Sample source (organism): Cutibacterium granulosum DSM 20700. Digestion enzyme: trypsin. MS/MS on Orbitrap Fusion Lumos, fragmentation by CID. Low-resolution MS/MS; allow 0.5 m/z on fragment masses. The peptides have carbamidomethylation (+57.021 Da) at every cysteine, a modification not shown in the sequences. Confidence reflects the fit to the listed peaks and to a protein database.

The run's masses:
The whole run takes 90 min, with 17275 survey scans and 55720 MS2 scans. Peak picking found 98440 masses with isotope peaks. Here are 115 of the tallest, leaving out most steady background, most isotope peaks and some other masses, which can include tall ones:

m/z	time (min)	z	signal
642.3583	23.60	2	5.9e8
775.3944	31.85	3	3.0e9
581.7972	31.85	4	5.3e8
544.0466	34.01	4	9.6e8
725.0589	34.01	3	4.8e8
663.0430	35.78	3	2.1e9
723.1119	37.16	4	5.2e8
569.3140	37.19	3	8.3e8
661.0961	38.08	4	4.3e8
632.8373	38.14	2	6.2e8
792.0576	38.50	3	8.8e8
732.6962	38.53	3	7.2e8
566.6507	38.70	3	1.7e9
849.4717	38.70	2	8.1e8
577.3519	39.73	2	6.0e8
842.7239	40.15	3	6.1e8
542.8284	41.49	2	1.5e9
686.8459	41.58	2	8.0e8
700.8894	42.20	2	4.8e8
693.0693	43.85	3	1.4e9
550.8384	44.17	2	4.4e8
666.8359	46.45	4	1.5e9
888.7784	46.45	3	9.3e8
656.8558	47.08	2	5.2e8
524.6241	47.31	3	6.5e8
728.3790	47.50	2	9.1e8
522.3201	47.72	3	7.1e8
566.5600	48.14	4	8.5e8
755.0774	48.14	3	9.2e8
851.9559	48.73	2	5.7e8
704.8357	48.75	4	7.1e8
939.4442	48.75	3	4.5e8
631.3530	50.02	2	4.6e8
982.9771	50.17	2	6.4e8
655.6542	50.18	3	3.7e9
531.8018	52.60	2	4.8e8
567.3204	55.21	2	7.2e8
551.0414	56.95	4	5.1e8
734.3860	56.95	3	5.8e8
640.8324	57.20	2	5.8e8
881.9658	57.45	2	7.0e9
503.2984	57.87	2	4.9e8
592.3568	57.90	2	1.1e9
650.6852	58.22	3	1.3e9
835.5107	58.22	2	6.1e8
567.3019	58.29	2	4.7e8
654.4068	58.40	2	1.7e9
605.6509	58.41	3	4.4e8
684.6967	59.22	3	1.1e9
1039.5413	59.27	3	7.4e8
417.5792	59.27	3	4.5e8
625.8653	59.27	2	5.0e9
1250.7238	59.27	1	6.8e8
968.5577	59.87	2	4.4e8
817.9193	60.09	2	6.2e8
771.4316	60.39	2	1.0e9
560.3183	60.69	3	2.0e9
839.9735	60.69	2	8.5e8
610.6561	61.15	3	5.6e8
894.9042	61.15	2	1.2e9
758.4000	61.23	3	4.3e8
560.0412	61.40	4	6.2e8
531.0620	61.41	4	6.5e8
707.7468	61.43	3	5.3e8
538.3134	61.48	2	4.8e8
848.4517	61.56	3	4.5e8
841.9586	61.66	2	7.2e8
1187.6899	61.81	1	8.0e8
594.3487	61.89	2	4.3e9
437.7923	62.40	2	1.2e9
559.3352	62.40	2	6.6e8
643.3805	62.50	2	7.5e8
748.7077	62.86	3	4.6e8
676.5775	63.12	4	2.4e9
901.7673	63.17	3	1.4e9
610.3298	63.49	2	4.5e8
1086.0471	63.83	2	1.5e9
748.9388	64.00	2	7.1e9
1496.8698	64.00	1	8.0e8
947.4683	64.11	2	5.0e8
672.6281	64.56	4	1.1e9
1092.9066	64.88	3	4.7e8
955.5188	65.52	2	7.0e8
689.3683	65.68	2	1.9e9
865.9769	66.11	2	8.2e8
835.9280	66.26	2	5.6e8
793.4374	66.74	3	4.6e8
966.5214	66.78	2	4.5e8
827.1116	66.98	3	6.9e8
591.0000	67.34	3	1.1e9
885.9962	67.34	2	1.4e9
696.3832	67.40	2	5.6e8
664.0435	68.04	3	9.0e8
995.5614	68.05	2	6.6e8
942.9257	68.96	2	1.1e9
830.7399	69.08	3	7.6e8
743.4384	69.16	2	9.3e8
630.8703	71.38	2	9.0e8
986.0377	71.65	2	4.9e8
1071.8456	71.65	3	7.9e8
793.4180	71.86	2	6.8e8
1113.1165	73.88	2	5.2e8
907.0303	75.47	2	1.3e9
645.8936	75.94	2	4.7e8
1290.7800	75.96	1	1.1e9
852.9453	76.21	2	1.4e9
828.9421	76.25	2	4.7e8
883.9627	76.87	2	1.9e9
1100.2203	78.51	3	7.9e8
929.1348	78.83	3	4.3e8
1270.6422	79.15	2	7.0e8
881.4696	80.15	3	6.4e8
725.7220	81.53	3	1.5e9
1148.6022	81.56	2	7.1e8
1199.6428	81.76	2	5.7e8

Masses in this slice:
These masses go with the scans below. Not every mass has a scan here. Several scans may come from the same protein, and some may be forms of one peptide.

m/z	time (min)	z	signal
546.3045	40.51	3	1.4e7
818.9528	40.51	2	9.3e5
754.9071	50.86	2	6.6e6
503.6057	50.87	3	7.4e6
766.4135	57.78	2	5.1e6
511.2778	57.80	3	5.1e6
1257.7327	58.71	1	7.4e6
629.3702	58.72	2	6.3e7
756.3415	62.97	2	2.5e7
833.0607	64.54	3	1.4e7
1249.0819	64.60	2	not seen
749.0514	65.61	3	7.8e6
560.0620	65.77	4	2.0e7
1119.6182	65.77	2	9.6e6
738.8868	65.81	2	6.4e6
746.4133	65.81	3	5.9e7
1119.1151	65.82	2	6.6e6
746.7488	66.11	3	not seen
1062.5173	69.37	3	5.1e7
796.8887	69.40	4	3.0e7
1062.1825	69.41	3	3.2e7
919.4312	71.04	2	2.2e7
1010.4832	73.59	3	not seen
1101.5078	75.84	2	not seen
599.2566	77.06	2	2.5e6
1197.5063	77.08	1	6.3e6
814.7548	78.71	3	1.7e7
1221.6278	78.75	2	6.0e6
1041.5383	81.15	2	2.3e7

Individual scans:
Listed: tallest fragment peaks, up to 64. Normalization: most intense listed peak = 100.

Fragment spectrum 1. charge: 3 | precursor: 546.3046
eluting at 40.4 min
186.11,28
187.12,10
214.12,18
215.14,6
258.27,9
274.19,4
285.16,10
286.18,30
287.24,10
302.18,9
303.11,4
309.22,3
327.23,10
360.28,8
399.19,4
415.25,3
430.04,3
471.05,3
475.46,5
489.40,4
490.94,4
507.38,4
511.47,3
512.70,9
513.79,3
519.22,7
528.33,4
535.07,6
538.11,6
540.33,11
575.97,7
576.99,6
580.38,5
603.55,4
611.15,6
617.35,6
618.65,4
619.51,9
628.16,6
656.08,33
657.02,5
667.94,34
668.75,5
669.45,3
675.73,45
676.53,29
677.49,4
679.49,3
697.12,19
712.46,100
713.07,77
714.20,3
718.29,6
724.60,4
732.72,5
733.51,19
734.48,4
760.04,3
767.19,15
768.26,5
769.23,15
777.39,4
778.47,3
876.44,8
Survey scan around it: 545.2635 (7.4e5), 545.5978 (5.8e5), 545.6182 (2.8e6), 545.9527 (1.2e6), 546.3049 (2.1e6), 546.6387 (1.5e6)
Call: NVLCLGHILAADGRK - firm
Fragment annotation: a2 (186.11) | b2 (214.12) | y2-H2O (285.16) | y2-NH3 (286.18) | b3 (327.23) | y3 (360.28) | y9++ (490.94) | y5-H2O (528.33) | precursor-H2O+++ (540.33) | y11++ (575.97) | y6 (617.35) | y12++ (656.08) | b13++ (667.94) | y13++ (712.46)

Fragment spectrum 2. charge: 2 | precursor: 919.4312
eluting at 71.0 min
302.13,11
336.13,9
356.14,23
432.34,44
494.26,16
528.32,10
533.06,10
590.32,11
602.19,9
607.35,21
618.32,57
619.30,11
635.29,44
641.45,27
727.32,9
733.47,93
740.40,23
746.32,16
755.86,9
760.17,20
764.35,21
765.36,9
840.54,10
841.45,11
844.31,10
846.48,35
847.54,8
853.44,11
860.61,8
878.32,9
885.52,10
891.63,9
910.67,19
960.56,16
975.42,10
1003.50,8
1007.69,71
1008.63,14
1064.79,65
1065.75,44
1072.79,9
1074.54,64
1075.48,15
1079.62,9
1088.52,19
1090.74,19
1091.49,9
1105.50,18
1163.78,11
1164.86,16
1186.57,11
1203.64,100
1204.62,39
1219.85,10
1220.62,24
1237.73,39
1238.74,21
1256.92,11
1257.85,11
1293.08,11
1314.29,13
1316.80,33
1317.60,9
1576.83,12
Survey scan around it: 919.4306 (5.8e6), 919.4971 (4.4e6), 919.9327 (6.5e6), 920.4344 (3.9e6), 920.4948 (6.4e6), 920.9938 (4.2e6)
Call: YGDWLENNIDWAVSR - firm
Fragment annotation: b3 (336.13) | y4 (432.34) | a4 (494.26) | a5 (607.35) | y5 (618.32) | y5 M+1 (619.30) | b5 (635.29) | y6 (733.47) | b6-H2O (746.32) | b6 (764.35) | b6 M+1 (765.36) | y7 (846.48) | y7 M+1 (847.54) | b7 (878.32) | precursor-H2O++ (910.67) | y8 (960.56) | b8-NH3 (975.42) | y9 (1074.54) | y9 M+1 (1075.48) | b9-NH3 (1088.52) | b9 (1105.50) | y10-NH3 (1186.57) | y10 (1203.64) | y10 M+1 (1204.62) | b10 (1220.62) | y11 (1316.80) | y11 M+1 (1317.60) | b13 (1576.83)

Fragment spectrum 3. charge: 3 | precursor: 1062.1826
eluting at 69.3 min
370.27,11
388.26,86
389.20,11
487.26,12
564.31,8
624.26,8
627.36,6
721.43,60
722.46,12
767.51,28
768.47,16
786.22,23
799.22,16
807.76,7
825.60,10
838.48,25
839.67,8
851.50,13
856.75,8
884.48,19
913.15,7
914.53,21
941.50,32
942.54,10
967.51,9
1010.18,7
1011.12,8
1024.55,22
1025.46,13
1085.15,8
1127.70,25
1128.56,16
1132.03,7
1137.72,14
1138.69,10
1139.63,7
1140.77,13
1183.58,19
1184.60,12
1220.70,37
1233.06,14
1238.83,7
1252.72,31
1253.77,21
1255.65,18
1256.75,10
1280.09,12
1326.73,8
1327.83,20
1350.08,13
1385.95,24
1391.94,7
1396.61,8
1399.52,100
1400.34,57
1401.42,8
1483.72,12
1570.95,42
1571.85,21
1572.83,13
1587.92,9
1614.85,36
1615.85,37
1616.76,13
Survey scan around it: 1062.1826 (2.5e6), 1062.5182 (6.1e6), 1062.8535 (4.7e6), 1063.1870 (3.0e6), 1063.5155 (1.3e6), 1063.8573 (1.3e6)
Call: RVPEVADAWLDSGSMPFAQWGYPHVPGSK - firm
Fragment annotation: y4-H2O (370.27) | y4 (388.26) | y4 M+1 (389.20) | y5 (487.26) | y6 (624.26) | y7 (721.43) | y7 M+1 (722.46) | b7 (767.51) | b7 M+1 (768.47) | y14++ (786.22) | b15++ (807.76) | b8 (838.48) | b8 M+1 (839.67) | y15++ (851.50) | b16++ (856.75) | y8 (884.48) | y17-H2O++ (914.53) | y9 (941.50) | y9 M+1 (942.54) | y28+++ (1010.18) | b9 or y19++ (1024.55) | y10 (1127.70) | y10 M+1 (1128.56) | b10 (1137.72) | b10 M+1 (1138.69) | b22++ (1233.06) | b11 (1252.72) | b11 M+1 (1253.77) | y11 (1255.65) | y11 M+1 (1256.75) | y12 (1326.73) | b24++ (1350.08) | b13 (1396.61) | b25++ (1399.52) | b14 (1483.72) | y14 (1570.95) | y14 M+1 (1571.85) | b15 (1614.85) | b15 M+1 (1615.85)

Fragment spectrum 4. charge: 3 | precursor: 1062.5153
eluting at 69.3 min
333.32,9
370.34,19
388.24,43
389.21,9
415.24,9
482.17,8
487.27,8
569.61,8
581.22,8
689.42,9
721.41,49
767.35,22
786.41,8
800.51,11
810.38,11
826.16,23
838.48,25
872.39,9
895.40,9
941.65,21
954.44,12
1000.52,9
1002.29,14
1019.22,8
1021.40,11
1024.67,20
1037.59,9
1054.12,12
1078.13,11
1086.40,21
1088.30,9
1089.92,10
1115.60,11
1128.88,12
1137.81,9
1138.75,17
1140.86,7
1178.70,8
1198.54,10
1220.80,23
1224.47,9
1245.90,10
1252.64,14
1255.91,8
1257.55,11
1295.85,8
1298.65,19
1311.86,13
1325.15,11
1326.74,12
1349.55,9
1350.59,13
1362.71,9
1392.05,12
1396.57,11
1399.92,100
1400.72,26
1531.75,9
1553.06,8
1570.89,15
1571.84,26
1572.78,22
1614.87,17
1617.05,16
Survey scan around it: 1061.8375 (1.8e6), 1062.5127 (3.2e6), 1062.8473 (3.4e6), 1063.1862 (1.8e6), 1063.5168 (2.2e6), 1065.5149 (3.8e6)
Call: RVPEVADAWLDSGSMPFAQWGYPHVPGSK selected as M+1 - fair; alternatively RVPEVADAWLDSGSMPFAQ[Deamidated]WGYPHVPGSK - speculative
Fragment annotation, taking the likeliest candidate: y4-H2O (370.34) | y4 (388.24) | y4 M+1 (389.21) | b4 (482.17) | y5 (487.27) | b10++ (569.61) | b5 (581.22) | y7 (721.41) | b7 (767.35) | b8 (838.48) | y16++ (895.40) | y9 (941.65) | b9 or y19++ (1024.67) | b10 (1137.81) | b11 (1252.64) | y11 (1255.91) | y12 (1326.74) | b24++ (1349.55) | b13 (1396.57) | y14 (1570.89) | b15 (1614.87)

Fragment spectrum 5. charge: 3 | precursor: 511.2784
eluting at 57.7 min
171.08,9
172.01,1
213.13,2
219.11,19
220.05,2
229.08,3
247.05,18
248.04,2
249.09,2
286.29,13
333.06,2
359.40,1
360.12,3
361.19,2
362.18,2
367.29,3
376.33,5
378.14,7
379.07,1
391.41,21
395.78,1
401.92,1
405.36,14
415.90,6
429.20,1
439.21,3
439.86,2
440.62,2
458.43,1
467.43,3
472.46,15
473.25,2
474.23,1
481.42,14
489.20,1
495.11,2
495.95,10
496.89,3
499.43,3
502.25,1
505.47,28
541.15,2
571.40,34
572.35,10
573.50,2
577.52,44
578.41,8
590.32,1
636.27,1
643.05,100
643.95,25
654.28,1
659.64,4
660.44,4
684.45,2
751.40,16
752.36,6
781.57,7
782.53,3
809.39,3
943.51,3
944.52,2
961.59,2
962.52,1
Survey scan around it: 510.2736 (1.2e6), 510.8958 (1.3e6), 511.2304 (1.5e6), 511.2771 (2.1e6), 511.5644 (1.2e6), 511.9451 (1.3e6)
Call: SRYWGTPLPLWR - good
Fragment annotation: y4++ (286.29) | b6-H2O++ (367.29) | b6++ (376.33) | y6++ (391.41) | b7-H2O++ (415.90) | b8-H2O++ (472.46) | b8++ (481.42) | precursor-H2O+++ (505.47) | y4 (571.40) | y4 M+1 (572.35) | b10-H2O++ (577.52) | b6 (751.40) | b6 M+1 (752.36) | y6 (781.57) | y6 M+1 (782.53) | b8-H2O (943.51) | b8-H2O M+1 (944.52) | b8 (961.59) | b8 M+1 (962.52)

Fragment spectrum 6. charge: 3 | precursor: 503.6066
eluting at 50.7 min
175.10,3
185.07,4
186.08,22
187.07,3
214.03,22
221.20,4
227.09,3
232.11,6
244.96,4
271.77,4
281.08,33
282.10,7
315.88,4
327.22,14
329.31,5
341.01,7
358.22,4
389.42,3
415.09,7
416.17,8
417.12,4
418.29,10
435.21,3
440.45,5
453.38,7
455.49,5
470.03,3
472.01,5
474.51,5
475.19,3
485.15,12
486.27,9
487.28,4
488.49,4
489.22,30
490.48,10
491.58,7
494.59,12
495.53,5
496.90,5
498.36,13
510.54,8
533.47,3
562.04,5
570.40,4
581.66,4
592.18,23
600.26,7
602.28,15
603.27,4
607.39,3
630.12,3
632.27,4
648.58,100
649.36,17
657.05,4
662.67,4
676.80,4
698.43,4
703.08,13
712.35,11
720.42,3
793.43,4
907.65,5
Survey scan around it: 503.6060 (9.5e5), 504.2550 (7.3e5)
Against scan 1, the neutral mass is about 128.09 Da lighter. Shared peaks include scan 1's b2 and b3. Shifted by that mass, divided by the ion's charge: scan 1's y3 to 232.11 (y2 here), y6 to 489.22 (y5 here), y12++ to 592.18 (y11++ here), y13++ to 648.58 (y12++ here).
Call: NVLCLGHILAADGR - firm
Fragment annotation: y1 (175.10) | a2 (186.08) | b2 (214.03) | y2 (232.11) | b3 (327.22) | y7++ (358.22) | y4 or y8-NH3++ (418.29) | y5 (489.22) | b9++ (510.54) | y11++ (592.18) | b5 (600.26) | y6 (602.28) | y6 M+1 (603.27) | y12++ (648.58)

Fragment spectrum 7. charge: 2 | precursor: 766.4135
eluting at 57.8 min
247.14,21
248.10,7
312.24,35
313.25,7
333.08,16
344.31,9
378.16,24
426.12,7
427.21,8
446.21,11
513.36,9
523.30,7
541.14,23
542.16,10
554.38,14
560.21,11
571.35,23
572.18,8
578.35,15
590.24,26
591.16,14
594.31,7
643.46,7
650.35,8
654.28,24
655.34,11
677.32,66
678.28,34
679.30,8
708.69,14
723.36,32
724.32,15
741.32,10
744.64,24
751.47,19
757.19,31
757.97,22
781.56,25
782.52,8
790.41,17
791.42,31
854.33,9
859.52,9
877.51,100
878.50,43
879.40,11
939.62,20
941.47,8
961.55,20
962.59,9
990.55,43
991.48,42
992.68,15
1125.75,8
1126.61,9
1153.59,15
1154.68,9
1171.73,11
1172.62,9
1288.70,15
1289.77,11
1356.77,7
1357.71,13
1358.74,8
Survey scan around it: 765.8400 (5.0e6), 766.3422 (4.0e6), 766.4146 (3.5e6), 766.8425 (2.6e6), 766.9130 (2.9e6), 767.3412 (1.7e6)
Same neutral mass as scan 5, at another charge and at about the same time. Recurring here: scan 5's b6, b8, y4 and y6.
Call: SRYWGTPLPLWR - firm
Fragment annotation: y2-NH3 (344.31) | y4-NH3 or y9-H2O++ (554.38) | y4 (571.35) | y4 M+1 (572.18) | b5 (650.35) | y11++ (723.36) | b6 (751.47) | precursor-H2O++ (757.19) | y6 (781.56) | y6 M+1 (782.52) | y8 (939.62) | b8 (961.55) | b8 M+1 (962.59) | y9 (1125.75) | b10-H2O (1153.59) | b10 (1171.73) | b10 M+1 (1172.62) | y10 (1288.70) | y10 M+1 (1289.77) | b11 (1357.71) | b11 M+1 (1358.74)

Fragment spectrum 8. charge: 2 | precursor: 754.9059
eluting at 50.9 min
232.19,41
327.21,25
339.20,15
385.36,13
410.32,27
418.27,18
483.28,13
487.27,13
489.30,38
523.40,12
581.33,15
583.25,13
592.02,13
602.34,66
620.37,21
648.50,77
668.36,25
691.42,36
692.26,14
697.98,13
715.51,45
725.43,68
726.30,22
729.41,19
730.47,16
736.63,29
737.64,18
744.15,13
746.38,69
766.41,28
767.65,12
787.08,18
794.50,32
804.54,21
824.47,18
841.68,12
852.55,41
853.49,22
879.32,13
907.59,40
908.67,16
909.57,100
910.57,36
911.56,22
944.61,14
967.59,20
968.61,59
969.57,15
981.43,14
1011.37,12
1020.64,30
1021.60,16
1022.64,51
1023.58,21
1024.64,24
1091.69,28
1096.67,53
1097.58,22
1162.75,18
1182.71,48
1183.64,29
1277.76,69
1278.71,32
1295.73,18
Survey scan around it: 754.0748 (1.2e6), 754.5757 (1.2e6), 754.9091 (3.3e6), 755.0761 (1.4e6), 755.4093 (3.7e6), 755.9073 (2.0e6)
The same neutral mass as scan 6, in a different charge state and at about the same time. Recurring here: scan 6's b3, y2, y5, y6, y11++ and y12++.
Call: NVLCLGHILAADGR - firm
Fragment annotation: y2 (232.19) | b3 (327.21) | y4 (418.27) | b4 (487.27) | y5 (489.30) | y11++ (592.02) | y6 (602.34) | y12++ (648.50) | y13++ (697.98) | y7 (715.51) | precursor-H2O++ (746.38) | b7 (794.50) | y8 (852.55) | y8 M+1 (853.49) | b8 (907.59) | b8 M+1 (908.67) | y9 (909.57) | y9 M+1 (910.57) | b9 (1020.64) | b9 M+1 (1021.60) | y10 (1022.64) | y10 M+1 (1023.58) | b10 (1091.69) | b11 (1162.75) | y11 (1182.71) | y11 M+1 (1183.64) | b12 (1277.76) | b12 M+1 (1278.71) | y12 (1295.73)

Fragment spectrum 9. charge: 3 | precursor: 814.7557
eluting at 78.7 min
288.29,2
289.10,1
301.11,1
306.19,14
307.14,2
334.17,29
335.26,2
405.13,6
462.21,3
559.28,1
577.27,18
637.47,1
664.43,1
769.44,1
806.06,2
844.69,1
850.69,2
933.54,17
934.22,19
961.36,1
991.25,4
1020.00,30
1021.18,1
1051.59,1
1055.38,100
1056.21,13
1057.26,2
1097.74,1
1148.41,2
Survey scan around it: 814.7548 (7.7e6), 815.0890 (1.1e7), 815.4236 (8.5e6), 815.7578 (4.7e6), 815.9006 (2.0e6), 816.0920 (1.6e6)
Call: FWAGDPSALWTLHETLEVLTR - good
Fragment annotation: a2 (306.19) | b2 (334.17) | b3 (405.13) | b4 (462.21) | b5 (577.27) | y16++ (933.54) | y17++ (991.25) | y18++ (1020.00) | y19++ (1055.38)

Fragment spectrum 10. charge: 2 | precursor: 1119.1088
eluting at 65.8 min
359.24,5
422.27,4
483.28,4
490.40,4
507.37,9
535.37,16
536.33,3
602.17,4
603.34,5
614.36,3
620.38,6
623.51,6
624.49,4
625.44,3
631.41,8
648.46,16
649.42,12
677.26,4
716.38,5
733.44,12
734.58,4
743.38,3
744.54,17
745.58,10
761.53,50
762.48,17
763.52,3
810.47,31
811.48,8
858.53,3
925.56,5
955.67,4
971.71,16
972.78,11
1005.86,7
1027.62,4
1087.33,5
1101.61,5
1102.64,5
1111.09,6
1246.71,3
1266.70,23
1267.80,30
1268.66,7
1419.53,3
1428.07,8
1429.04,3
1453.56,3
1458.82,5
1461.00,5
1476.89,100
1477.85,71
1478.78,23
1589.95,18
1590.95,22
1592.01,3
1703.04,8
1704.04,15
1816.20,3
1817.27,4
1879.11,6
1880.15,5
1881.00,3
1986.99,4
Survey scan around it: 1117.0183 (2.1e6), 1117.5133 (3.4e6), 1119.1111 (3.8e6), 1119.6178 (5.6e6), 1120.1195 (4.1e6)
Call: HLGNILLPIPLMDAHGADALR - good
Fragment annotation: y3 (359.24) | b4 (422.27) | a5 (507.37) | b5 (535.37) | b5 M+1 (536.33) | a6 (620.38) | b6-NH3 (631.41) | b6 (648.46) | a7 (733.44) | b7-NH3 (744.54) | b7-NH3 M+1 (745.58) | b7 (761.53) | b7 M+1 (762.48) | y8 (810.47) | y8 M+1 (811.48) | b8 (858.53) | y9 (925.56) | b9 (971.71) | b9 M+1 (972.78) | y12 (1266.70) | b13 (1428.07) | b13 M+1 (1429.04) | y14-H2O (1458.82) | y14 (1476.89) | y14 M+1 (1477.85) | y15 (1589.95) | y15 M+1 (1590.95) | y16 (1703.04) | y17 (1816.20) | y17 M+1 (1817.27) | b18 (1879.11) | b18 M+1 (1880.15)

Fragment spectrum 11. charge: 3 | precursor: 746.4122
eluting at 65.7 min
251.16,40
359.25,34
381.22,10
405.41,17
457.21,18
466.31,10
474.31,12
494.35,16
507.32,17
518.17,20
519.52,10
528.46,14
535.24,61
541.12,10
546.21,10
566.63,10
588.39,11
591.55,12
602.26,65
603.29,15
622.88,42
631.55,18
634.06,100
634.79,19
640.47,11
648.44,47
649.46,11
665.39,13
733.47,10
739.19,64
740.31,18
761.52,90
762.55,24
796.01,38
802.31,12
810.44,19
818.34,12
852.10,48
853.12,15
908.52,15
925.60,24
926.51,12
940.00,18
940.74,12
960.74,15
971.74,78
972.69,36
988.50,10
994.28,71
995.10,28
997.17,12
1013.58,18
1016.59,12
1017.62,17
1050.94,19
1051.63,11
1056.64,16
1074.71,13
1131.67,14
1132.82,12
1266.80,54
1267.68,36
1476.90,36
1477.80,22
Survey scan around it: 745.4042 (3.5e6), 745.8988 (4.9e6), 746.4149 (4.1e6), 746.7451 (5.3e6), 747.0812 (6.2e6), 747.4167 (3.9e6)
Same neutral mass as scan 10, in a different charge state and at about the same time. Shared peaks include scan 10's b6, b7, b9, y3, y8, y9, y12 and y14.
Call: HLGNILLPIPLMDAHGADALR - firm
Fragment annotation: b2 (251.16) | y3 (359.25) | b7++ (381.22) | y4-NH3 (457.21) | y4 (474.31) | a5 (507.32) | b5 or b10++ (535.24) | b15+++ (546.21) | b11++ (591.55) | y6 (602.26) | y6 M+1 (603.29) | y12++ (634.06) | b6 (648.44) | b6 M+1 (649.46) | a7 (733.47) | y14++ or y7 (739.19) | b7 (761.52) | b7 M+1 (762.55) | y8 (810.44) | b15++ (818.34) | y16++ (852.10) | y17++ or y9-NH3 (908.52) | y9 (925.60) | y9 M+1 (926.51) | b18++ (940.00) | b9 (971.74) | b9 M+1 (972.69) | y19++ (994.28) | y20++ (1050.94) | y10 (1056.64) | y12 (1266.80) | y12 M+1 (1267.68) | y14 (1476.90) | y14 M+1 (1477.80)

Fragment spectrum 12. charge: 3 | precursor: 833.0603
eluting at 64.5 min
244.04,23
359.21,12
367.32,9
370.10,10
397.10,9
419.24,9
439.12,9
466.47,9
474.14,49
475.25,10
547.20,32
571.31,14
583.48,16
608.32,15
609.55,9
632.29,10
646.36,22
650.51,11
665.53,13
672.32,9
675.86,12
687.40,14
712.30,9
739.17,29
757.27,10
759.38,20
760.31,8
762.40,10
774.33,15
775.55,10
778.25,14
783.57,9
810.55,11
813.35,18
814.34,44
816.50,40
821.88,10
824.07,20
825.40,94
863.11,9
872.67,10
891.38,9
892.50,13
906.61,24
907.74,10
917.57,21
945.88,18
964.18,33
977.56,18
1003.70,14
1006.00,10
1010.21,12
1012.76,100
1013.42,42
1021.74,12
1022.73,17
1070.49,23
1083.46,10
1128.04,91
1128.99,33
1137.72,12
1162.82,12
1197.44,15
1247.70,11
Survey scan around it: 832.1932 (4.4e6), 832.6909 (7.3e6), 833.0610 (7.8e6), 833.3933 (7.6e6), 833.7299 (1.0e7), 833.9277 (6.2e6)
Call: NEDDPSDVICVGSLAELSQHVGR - good
Fragment annotation: b2 (244.04) | b3 (359.21) | b4 (474.14) | b4 M+1 (475.25) | b5 (571.31) | y14++ (757.27) | y15++ (813.35) | y16++ (863.11) | y18++ (964.18) | y19++ (1012.76) | y20++ (1070.49)

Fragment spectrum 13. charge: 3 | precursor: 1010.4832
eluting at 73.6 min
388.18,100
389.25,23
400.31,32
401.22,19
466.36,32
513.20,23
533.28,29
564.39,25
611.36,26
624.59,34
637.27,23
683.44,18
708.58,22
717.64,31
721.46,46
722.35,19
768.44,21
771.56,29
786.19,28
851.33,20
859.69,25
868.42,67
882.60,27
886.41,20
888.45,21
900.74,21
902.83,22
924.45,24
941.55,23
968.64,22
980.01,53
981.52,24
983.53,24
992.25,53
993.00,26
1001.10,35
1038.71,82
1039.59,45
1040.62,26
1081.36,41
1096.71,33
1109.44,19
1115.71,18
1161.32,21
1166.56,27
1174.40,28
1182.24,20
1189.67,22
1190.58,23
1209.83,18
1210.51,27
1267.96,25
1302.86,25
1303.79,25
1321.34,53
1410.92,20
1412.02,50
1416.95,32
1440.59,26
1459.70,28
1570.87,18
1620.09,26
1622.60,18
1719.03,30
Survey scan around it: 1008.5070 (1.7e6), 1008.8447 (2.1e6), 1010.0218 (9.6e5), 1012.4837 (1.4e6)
Call: VPEVADAWLDSGSMPFAQWGYPHVPGSK selected as M+1 - good
Fragment annotation: y4 (388.18) | y4 M+1 (389.25) | y10++ (564.39) | b6 (611.36) | y6 (624.59) | y19+++ (683.44) | y7 (721.46) | y7 M+1 (722.35) | y14++ (786.19) | b8 (868.42) | y9-NH3 (924.45) | y9 (941.55) | b9 (981.52) | y20++ (1081.36) | b10 (1096.71) | y21++ (1174.40) | y22++ (1209.83) | y24++ (1302.86) | b24++ (1321.34) | y26++ (1416.95) | y14 (1570.87)

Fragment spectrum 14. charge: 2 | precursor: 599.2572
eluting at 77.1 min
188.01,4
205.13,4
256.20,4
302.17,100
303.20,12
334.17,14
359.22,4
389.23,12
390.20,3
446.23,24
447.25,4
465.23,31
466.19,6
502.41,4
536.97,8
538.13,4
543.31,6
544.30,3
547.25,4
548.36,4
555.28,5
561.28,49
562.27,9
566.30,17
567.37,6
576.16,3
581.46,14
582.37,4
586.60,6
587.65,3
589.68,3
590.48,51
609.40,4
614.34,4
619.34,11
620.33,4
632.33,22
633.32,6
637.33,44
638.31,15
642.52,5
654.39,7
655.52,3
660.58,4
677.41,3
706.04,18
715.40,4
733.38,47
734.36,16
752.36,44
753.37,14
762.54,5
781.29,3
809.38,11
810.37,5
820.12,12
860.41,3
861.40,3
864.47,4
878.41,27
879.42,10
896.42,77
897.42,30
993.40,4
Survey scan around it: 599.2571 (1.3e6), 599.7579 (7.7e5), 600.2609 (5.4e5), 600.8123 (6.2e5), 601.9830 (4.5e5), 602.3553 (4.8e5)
Call: WFMTADGSPW - firm
Fragment annotation: y1 (205.13) | y2 (302.17) | b2 (334.17) | y3 (389.23) | y3 M+1 (390.20) | y4 (446.23) | b3 (465.23) | b3 M+1 (466.19) | y5-H2O (543.31) | b4-H2O (548.36) | y5 (561.28) | y5 M+1 (562.27) | b4 (566.30) | b4 M+1 (567.37) | precursor-H2O++ (590.48) | y6-H2O (614.34) | b5-H2O (619.34) | b5-H2O M+1 (620.33) | y6 (632.33) | y6 M+1 (633.32) | b5 (637.33) | b5 M+1 (638.31) | y7-H2O (715.40) | y7 (733.38) | b6 (752.36) | b6 M+1 (753.37) | b7 (809.38) | b7 M+1 (810.37) | y8 (864.47) | b8-H2O (878.41) | b8-H2O M+1 (879.42) | b8 (896.42) | b8 M+1 (897.42)

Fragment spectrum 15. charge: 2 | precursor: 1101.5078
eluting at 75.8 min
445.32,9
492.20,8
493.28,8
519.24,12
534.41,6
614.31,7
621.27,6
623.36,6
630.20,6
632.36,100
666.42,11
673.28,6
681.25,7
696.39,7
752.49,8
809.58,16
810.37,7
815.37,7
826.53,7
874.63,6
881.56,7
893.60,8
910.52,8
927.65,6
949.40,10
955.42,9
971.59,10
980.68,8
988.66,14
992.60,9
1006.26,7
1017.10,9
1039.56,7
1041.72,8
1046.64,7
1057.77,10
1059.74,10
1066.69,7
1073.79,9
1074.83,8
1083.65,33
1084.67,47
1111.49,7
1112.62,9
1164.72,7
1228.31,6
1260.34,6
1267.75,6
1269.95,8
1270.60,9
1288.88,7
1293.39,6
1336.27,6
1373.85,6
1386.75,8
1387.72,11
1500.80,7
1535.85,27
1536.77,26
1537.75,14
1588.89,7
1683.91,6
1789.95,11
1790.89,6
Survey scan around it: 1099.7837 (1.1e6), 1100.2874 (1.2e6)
Call: FEQNFPADFICEAIDQTR selected as M+1 - speculative
Fragment annotation: y4 or b4 (519.24) | y5-H2O (614.31) | y5 (632.36) | b5 (666.42) | y7-NH3 (815.37) | b8 (949.40) | y8 (992.60) | y13 (1535.85) | y13 M+1 (1536.77)

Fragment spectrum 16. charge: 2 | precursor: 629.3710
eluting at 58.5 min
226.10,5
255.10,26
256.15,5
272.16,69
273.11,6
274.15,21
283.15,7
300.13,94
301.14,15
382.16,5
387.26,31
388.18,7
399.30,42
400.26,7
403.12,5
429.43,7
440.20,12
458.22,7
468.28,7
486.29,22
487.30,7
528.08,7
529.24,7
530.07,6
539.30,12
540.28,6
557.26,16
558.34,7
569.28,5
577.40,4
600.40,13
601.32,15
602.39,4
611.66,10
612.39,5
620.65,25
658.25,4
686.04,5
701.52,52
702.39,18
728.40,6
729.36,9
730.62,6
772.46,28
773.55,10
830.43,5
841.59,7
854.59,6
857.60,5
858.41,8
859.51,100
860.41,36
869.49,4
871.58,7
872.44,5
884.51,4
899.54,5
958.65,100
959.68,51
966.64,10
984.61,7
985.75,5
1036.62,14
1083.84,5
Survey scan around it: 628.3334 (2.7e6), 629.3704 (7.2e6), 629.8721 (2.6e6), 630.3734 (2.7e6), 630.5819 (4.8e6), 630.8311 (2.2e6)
Call: WLVSATNVLVR - firm
Fragment annotation: a2 (272.16) | y2 (274.15) | b2 (300.13) | y3 (387.26) | y3 M+1 (388.18) | b3 (399.30) | b3 M+1 (400.26) | a4 (458.22) | b4-H2O (468.28) | b4 or y4 (486.29) | b5-H2O (539.30) | b5-H2O M+1 (540.28) | b5 (557.26) | b5 M+1 (558.34) | y5 (600.40) | precursor-H2O++ (620.65) | b6 (658.25) | y6 (701.52) | y6 M+1 (702.39) | y7 (772.46) | y7 M+1 (773.55) | y8-H2O (841.59) | y8 (859.51) | y8 M+1 (860.41) | b8 (871.58) | y9 (958.65) | y9 M+1 (959.68) | b9-H2O (966.64) | b9 (984.61) | b9 M+1 (985.75)

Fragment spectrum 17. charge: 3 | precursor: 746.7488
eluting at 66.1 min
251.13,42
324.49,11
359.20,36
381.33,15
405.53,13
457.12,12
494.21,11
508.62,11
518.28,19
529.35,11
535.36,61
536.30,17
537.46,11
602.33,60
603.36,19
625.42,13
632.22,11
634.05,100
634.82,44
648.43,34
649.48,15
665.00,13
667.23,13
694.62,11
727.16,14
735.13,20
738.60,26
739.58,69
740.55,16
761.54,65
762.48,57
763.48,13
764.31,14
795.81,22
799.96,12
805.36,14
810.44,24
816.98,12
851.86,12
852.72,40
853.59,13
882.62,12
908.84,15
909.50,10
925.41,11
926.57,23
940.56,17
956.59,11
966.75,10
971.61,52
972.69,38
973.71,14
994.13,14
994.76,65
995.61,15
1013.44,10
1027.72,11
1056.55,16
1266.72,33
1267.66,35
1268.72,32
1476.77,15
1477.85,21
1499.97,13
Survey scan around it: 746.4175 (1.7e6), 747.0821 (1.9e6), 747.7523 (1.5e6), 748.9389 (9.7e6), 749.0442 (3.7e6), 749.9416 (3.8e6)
Call: HLGNILLPIPLMDAHGADALR selected as M+1 - fair; alternatively HLGN[Deamidated]ILLPIPLMDAHGADALR - speculative
Fragment annotation, taking the likeliest candidate: b2 (251.13) | y3 (359.20) | b7++ (381.33) | b5-NH3 (518.28) | b5 (535.36) | b5 M+1 (536.30) | y6 (602.33) | y6 M+1 (603.36) | y12++ (634.05) | b6 (648.43) | b6 M+1 (649.48) | b7 (761.54) | y15++ (795.81) | y8 (810.44) | y16++ (851.86) | b17++ (882.62) | y17++ (908.84) | y9 (925.41) | y18-H2O++ (956.59) | b19-H2O++ (966.75) | b9 (971.61) | b9 M+1 (972.69) | y19++ (994.13) | y10 (1056.55) | y12 (1266.72) | y14 (1476.77)

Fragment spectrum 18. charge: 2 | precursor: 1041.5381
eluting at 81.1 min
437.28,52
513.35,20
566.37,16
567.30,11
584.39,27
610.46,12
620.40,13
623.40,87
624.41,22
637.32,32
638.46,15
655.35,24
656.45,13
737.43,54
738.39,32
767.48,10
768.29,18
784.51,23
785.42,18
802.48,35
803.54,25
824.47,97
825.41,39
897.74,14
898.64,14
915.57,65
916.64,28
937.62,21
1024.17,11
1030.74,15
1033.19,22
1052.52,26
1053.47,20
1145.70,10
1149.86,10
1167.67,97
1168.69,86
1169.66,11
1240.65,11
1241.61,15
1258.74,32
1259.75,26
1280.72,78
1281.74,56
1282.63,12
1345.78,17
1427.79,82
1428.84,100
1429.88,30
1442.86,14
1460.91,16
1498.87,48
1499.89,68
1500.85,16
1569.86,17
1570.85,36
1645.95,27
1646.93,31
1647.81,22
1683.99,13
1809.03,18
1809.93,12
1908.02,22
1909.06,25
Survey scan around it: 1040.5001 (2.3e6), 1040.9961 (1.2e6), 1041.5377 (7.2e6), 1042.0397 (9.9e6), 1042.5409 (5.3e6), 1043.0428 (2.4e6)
Call: TGQLLAAFIDDLSNWYVR - firm
Fragment annotation: y3 (437.28) | b5 (513.35) | b6-H2O (566.37) | b6 (584.39) | y4 (623.40) | y4 M+1 (624.41) | b7 (655.35) | b7 M+1 (656.45) | y5 (737.43) | y5 M+1 (738.39) | b8-H2O (784.51) | b8 (802.48) | y6 (824.47) | y6 M+1 (825.41) | b9 (915.57) | b9 M+1 (916.64) | y7 (937.62) | b10 (1030.74) | y8 (1052.52) | y8 M+1 (1053.47) | b11 (1145.70) | y9 (1167.67) | y9 M+1 (1168.69) | b12-H2O (1240.65) | b12-NH3 (1241.61) | b12 (1258.74) | b12 M+1 (1259.75) | y10 (1280.72) | y10 M+1 (1281.74) | b13 (1345.78) | y11 (1427.79) | b14-NH3 (1442.86) | y12 (1498.87) | y13 (1569.86) | b15 (1645.95) | b15 M+1 (1646.93) | b16 (1809.03) | b16 M+1 (1809.93) | b17 (1908.02) | b17 M+1 (1909.06)

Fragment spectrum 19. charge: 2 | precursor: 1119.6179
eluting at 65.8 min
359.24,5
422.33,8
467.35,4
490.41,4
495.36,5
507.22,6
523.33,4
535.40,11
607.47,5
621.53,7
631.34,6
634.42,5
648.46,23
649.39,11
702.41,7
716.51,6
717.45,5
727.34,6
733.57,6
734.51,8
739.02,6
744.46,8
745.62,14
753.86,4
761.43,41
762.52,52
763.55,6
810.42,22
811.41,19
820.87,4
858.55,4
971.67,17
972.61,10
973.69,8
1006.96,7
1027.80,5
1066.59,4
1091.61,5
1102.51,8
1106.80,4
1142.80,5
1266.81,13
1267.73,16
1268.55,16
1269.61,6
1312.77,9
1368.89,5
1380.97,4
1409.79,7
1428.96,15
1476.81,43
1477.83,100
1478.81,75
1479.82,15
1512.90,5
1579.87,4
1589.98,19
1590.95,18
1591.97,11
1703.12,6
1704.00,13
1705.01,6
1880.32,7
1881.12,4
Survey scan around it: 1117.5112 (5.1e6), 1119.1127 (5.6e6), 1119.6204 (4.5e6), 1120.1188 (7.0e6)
Call: HLGNILLPIPLMDAHGADALR selected as M+1 - firm
Fragment annotation: y3 (359.24) | b4 (422.33) | a5 (507.22) | b5 (535.40) | b6-NH3 (631.34) | b6 (648.46) | b6 M+1 (649.39) | a7 (733.57) | y14++ (739.02) | b7-NH3 (744.46) | b7 (761.43) | y8 (810.42) | b8 (858.55) | b9 (971.67) | b9 M+1 (972.61) | y12 (1266.81) | b12 (1312.77) | b13-H2O (1409.79) | y14 (1476.81) | y15 (1589.98) | y15 M+1 (1590.95) | y16 (1703.12)

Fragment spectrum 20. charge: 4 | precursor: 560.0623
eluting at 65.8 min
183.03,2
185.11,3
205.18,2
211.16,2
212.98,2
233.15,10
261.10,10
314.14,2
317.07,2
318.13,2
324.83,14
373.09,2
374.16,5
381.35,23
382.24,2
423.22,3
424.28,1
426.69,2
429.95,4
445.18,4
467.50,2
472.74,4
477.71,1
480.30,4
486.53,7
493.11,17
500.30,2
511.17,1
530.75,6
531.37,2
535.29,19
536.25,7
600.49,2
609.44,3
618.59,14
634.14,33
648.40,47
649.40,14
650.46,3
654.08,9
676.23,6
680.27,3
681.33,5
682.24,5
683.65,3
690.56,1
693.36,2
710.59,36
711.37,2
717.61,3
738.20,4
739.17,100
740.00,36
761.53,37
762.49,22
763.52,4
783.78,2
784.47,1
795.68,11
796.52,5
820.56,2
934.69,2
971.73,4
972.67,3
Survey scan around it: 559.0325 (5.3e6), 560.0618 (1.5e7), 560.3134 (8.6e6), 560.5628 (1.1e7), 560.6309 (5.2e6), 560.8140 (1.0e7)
The same neutral mass as scan 11, in a different charge state and at about the same time. The peaks in common include that scan's b6, b7, b7++, b9 and y12++.
Call: HLGNILLPIPLMDAHGADALR - good
Fragment annotation: b2-H2O (233.15) | b6++ (324.83) | b7++ (381.35) | b8++ (429.95) | b9++ (486.53) | y14+++ (493.11) | b5 (535.29) | b5 M+1 (536.25) | y12++ (634.14) | b6 (648.40) | b6 M+1 (649.40) | y14++ or y7 (739.17) | b7 (761.53) | b7 M+1 (762.49) | y15++ (795.68) | b9 (971.73) | b9 M+1 (972.67)

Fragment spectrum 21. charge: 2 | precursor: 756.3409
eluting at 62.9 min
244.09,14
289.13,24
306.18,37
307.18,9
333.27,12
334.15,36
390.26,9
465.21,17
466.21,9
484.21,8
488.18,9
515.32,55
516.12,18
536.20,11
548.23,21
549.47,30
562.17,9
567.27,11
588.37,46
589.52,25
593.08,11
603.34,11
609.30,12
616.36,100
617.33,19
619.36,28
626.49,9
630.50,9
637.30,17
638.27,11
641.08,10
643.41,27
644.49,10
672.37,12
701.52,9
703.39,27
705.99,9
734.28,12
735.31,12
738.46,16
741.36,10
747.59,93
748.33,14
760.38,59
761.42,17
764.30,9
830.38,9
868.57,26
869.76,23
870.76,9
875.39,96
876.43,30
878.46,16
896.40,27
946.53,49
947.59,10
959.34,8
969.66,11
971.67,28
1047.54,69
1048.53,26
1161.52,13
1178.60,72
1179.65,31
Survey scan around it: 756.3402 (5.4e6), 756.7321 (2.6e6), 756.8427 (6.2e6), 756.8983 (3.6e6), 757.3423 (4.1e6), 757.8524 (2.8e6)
Relative to scan 14, the neutral mass is about 314.17 Da heavier. Recurring here: scan 14's b2, b3, b5 and b8. Shifted by that mass: scan 14's y2 to 616.36 (y5 here), y3 to 703.39 (y6 here), y4 to 760.38 (y7 here), y5 to 875.39 (y8 here), y6 to 946.53 (y9 here).
Call: WFMTADGSPWSAR - firm
Fragment annotation: a2 (306.18) | y3 (333.27) | b2 (334.15) | b3 (465.21) | b4-H2O (548.23) | a5 (609.30) | y5 (616.36) | y5 M+1 (617.33) | b5-H2O (619.36) | b5 (637.30) | y6 (703.39) | b6-H2O (734.28) | precursor-H2O++ (747.59) | y7 (760.38) | y7 M+1 (761.42) | y8 (875.39) | y8 M+1 (876.43) | b8-H2O (878.46) | b8 (896.40) | y9 (946.53) | y9 M+1 (947.59) | y10 (1047.54) | y10 M+1 (1048.53) | b10-H2O or y11-NH3 (1161.52) | y11 (1178.60) | y11 M+1 (1179.65)

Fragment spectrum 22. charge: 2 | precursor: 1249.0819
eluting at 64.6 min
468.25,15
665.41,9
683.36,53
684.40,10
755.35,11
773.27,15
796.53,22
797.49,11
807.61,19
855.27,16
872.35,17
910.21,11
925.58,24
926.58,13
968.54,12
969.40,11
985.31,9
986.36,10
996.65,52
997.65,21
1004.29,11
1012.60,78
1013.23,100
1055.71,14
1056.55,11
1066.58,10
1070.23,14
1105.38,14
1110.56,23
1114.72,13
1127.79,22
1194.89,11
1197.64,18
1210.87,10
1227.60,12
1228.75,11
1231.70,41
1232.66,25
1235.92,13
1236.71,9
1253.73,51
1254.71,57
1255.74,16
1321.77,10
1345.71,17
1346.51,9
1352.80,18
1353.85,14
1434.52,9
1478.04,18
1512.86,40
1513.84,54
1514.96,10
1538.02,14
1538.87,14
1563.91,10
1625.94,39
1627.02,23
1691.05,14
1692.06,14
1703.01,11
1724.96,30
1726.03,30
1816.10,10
Call: NEDDPSDVICVGSLAELSQHVGR - firm
Fragment annotation: y4 (468.25) | y6-H2O (665.41) | y6 (683.36) | y6 M+1 (684.40) | b7-H2O (755.35) | b7 (773.27) | y7 (796.53) | y7 M+1 (797.49) | b8 (872.35) | y8 (925.58) | y8 M+1 (926.58) | b9-NH3 (968.54) | y9 (996.65) | y9 M+1 (997.65) | y19++ (1012.60) | y20++ (1070.23) | y21++ (1127.79) | b11-NH3 (1227.60) | b11-NH3 M+1 (1228.75) | y12 (1253.73) | y13 (1352.80) | y13 M+1 (1353.85) | y14 (1512.86) | y15 (1625.94) | y15 M+1 (1627.02) | y16 (1724.96) | y16 M+1 (1726.03)

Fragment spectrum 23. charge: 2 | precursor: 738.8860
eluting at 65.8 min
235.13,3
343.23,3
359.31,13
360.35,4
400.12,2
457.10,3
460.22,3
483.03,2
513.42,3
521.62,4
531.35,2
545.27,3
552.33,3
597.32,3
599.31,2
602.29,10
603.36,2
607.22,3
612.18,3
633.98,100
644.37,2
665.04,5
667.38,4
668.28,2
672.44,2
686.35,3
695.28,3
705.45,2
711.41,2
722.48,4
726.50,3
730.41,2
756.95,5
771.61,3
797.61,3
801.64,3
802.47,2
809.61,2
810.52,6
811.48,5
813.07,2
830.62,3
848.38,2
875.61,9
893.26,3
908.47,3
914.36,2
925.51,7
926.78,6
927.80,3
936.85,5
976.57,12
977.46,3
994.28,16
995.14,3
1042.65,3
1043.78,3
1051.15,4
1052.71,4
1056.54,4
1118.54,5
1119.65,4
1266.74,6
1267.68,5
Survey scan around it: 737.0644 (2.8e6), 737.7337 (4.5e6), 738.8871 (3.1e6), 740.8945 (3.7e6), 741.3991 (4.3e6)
Compared with scan 10, this peptide measures about 760.45 Da lighter. The two peak together, so the shorter may have broken off the longer in the ion source. Shared peaks include scan 10's y3, y8, y9 and y12. Moved by the same mass: that scan's b13 to 667.38 (b6 here), b18 to 1118.54 (b11 here).
Call: PIPLMDAHGADALR - firm
Fragment annotation: y3 (359.31) | y3 M+1 (360.35) | y5 (545.27) | b5 (552.33) | y6 (602.29) | y6 M+1 (603.36) | y12++ (633.98) | b6 (667.38) | y7-NH3 (722.48) | y8 (810.52) | b8 (875.61) | y9-NH3 (908.47) | y9 (925.51) | y10 (1056.54) | b11 (1118.54) | b11 M+1 (1119.65) | y12 (1266.74) | y12 M+1 (1267.68)

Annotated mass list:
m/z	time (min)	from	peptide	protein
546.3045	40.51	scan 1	NVLCLGHILAADGRK	ileS
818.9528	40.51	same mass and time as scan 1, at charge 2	NVLCLGHILAADGRK	ileS
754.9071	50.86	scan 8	NVLCLGHILAADGR	ileS
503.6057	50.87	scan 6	NVLCLGHILAADGR	ileS
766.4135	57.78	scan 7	SRYWGTPLPLWR	ileS
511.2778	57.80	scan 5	SRYWGTPLPLWR	ileS
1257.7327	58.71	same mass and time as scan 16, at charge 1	WLVSATNVLVR	ileS
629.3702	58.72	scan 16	WLVSATNVLVR	ileS
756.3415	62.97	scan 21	WFMTADGSPWSAR	ileS
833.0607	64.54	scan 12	NEDDPSDVICVGSLAELSQHVGR	ileS
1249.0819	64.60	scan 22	NEDDPSDVICVGSLAELSQHVGR	ileS
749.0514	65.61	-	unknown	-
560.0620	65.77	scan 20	HLGNILLPIPLMDAHGADALR	ileS
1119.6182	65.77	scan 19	HLGNILLPIPLMDAHGADALR selected as M+1	ileS
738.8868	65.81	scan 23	PIPLMDAHGADALR	ileS
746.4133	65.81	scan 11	HLGNILLPIPLMDAHGADALR	ileS
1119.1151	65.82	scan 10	HLGNILLPIPLMDAHGADALR	ileS
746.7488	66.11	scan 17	HLGNILLPIPLMDAHGADALR selected as M+1 (uncertain)	ileS
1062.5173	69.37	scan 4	RVPEVADAWLDSGSMPFAQWGYPHVPGSK selected as M+1 (uncertain)	ileS
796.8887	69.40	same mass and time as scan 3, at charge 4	RVPEVADAWLDSGSMPFAQWGYPHVPGSK	ileS
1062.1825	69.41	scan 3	RVPEVADAWLDSGSMPFAQWGYPHVPGSK	ileS
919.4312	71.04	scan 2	YGDWLENNIDWAVSR	ileS
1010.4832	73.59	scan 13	VPEVADAWLDSGSMPFAQWGYPHVPGSK selected as M+1	ileS
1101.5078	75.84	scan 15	FEQNFPADFICEAIDQTR selected as M+1 (only a guess)	ileS, if the peptide is right
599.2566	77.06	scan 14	WFMTADGSPW	ileS
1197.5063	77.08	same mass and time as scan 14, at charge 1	WFMTADGSPW	ileS
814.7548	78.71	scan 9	FWAGDPSALWTLHETLEVLTR	ileS
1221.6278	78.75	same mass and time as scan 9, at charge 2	FWAGDPSALWTLHETLEVLTR	ileS
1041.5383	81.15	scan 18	TGQLLAAFIDDLSNWYVR	ileS

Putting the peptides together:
- Scans 1, 2, 3, 4, 5, 6, 7, 8, 9, 10, 11, 12, 13, 14, 16, 17, 18, 19, 20, 21, 22 and 23: 14 peptides of Isoleucine--tRNA ligase (ileS, A0A9X5LTS6). These scans cover residues 478-527, 553-581, 622-636, 640-673, 780-790, 804-821 and 827-847 of its 1136 residues. Scan 15 may belong here too.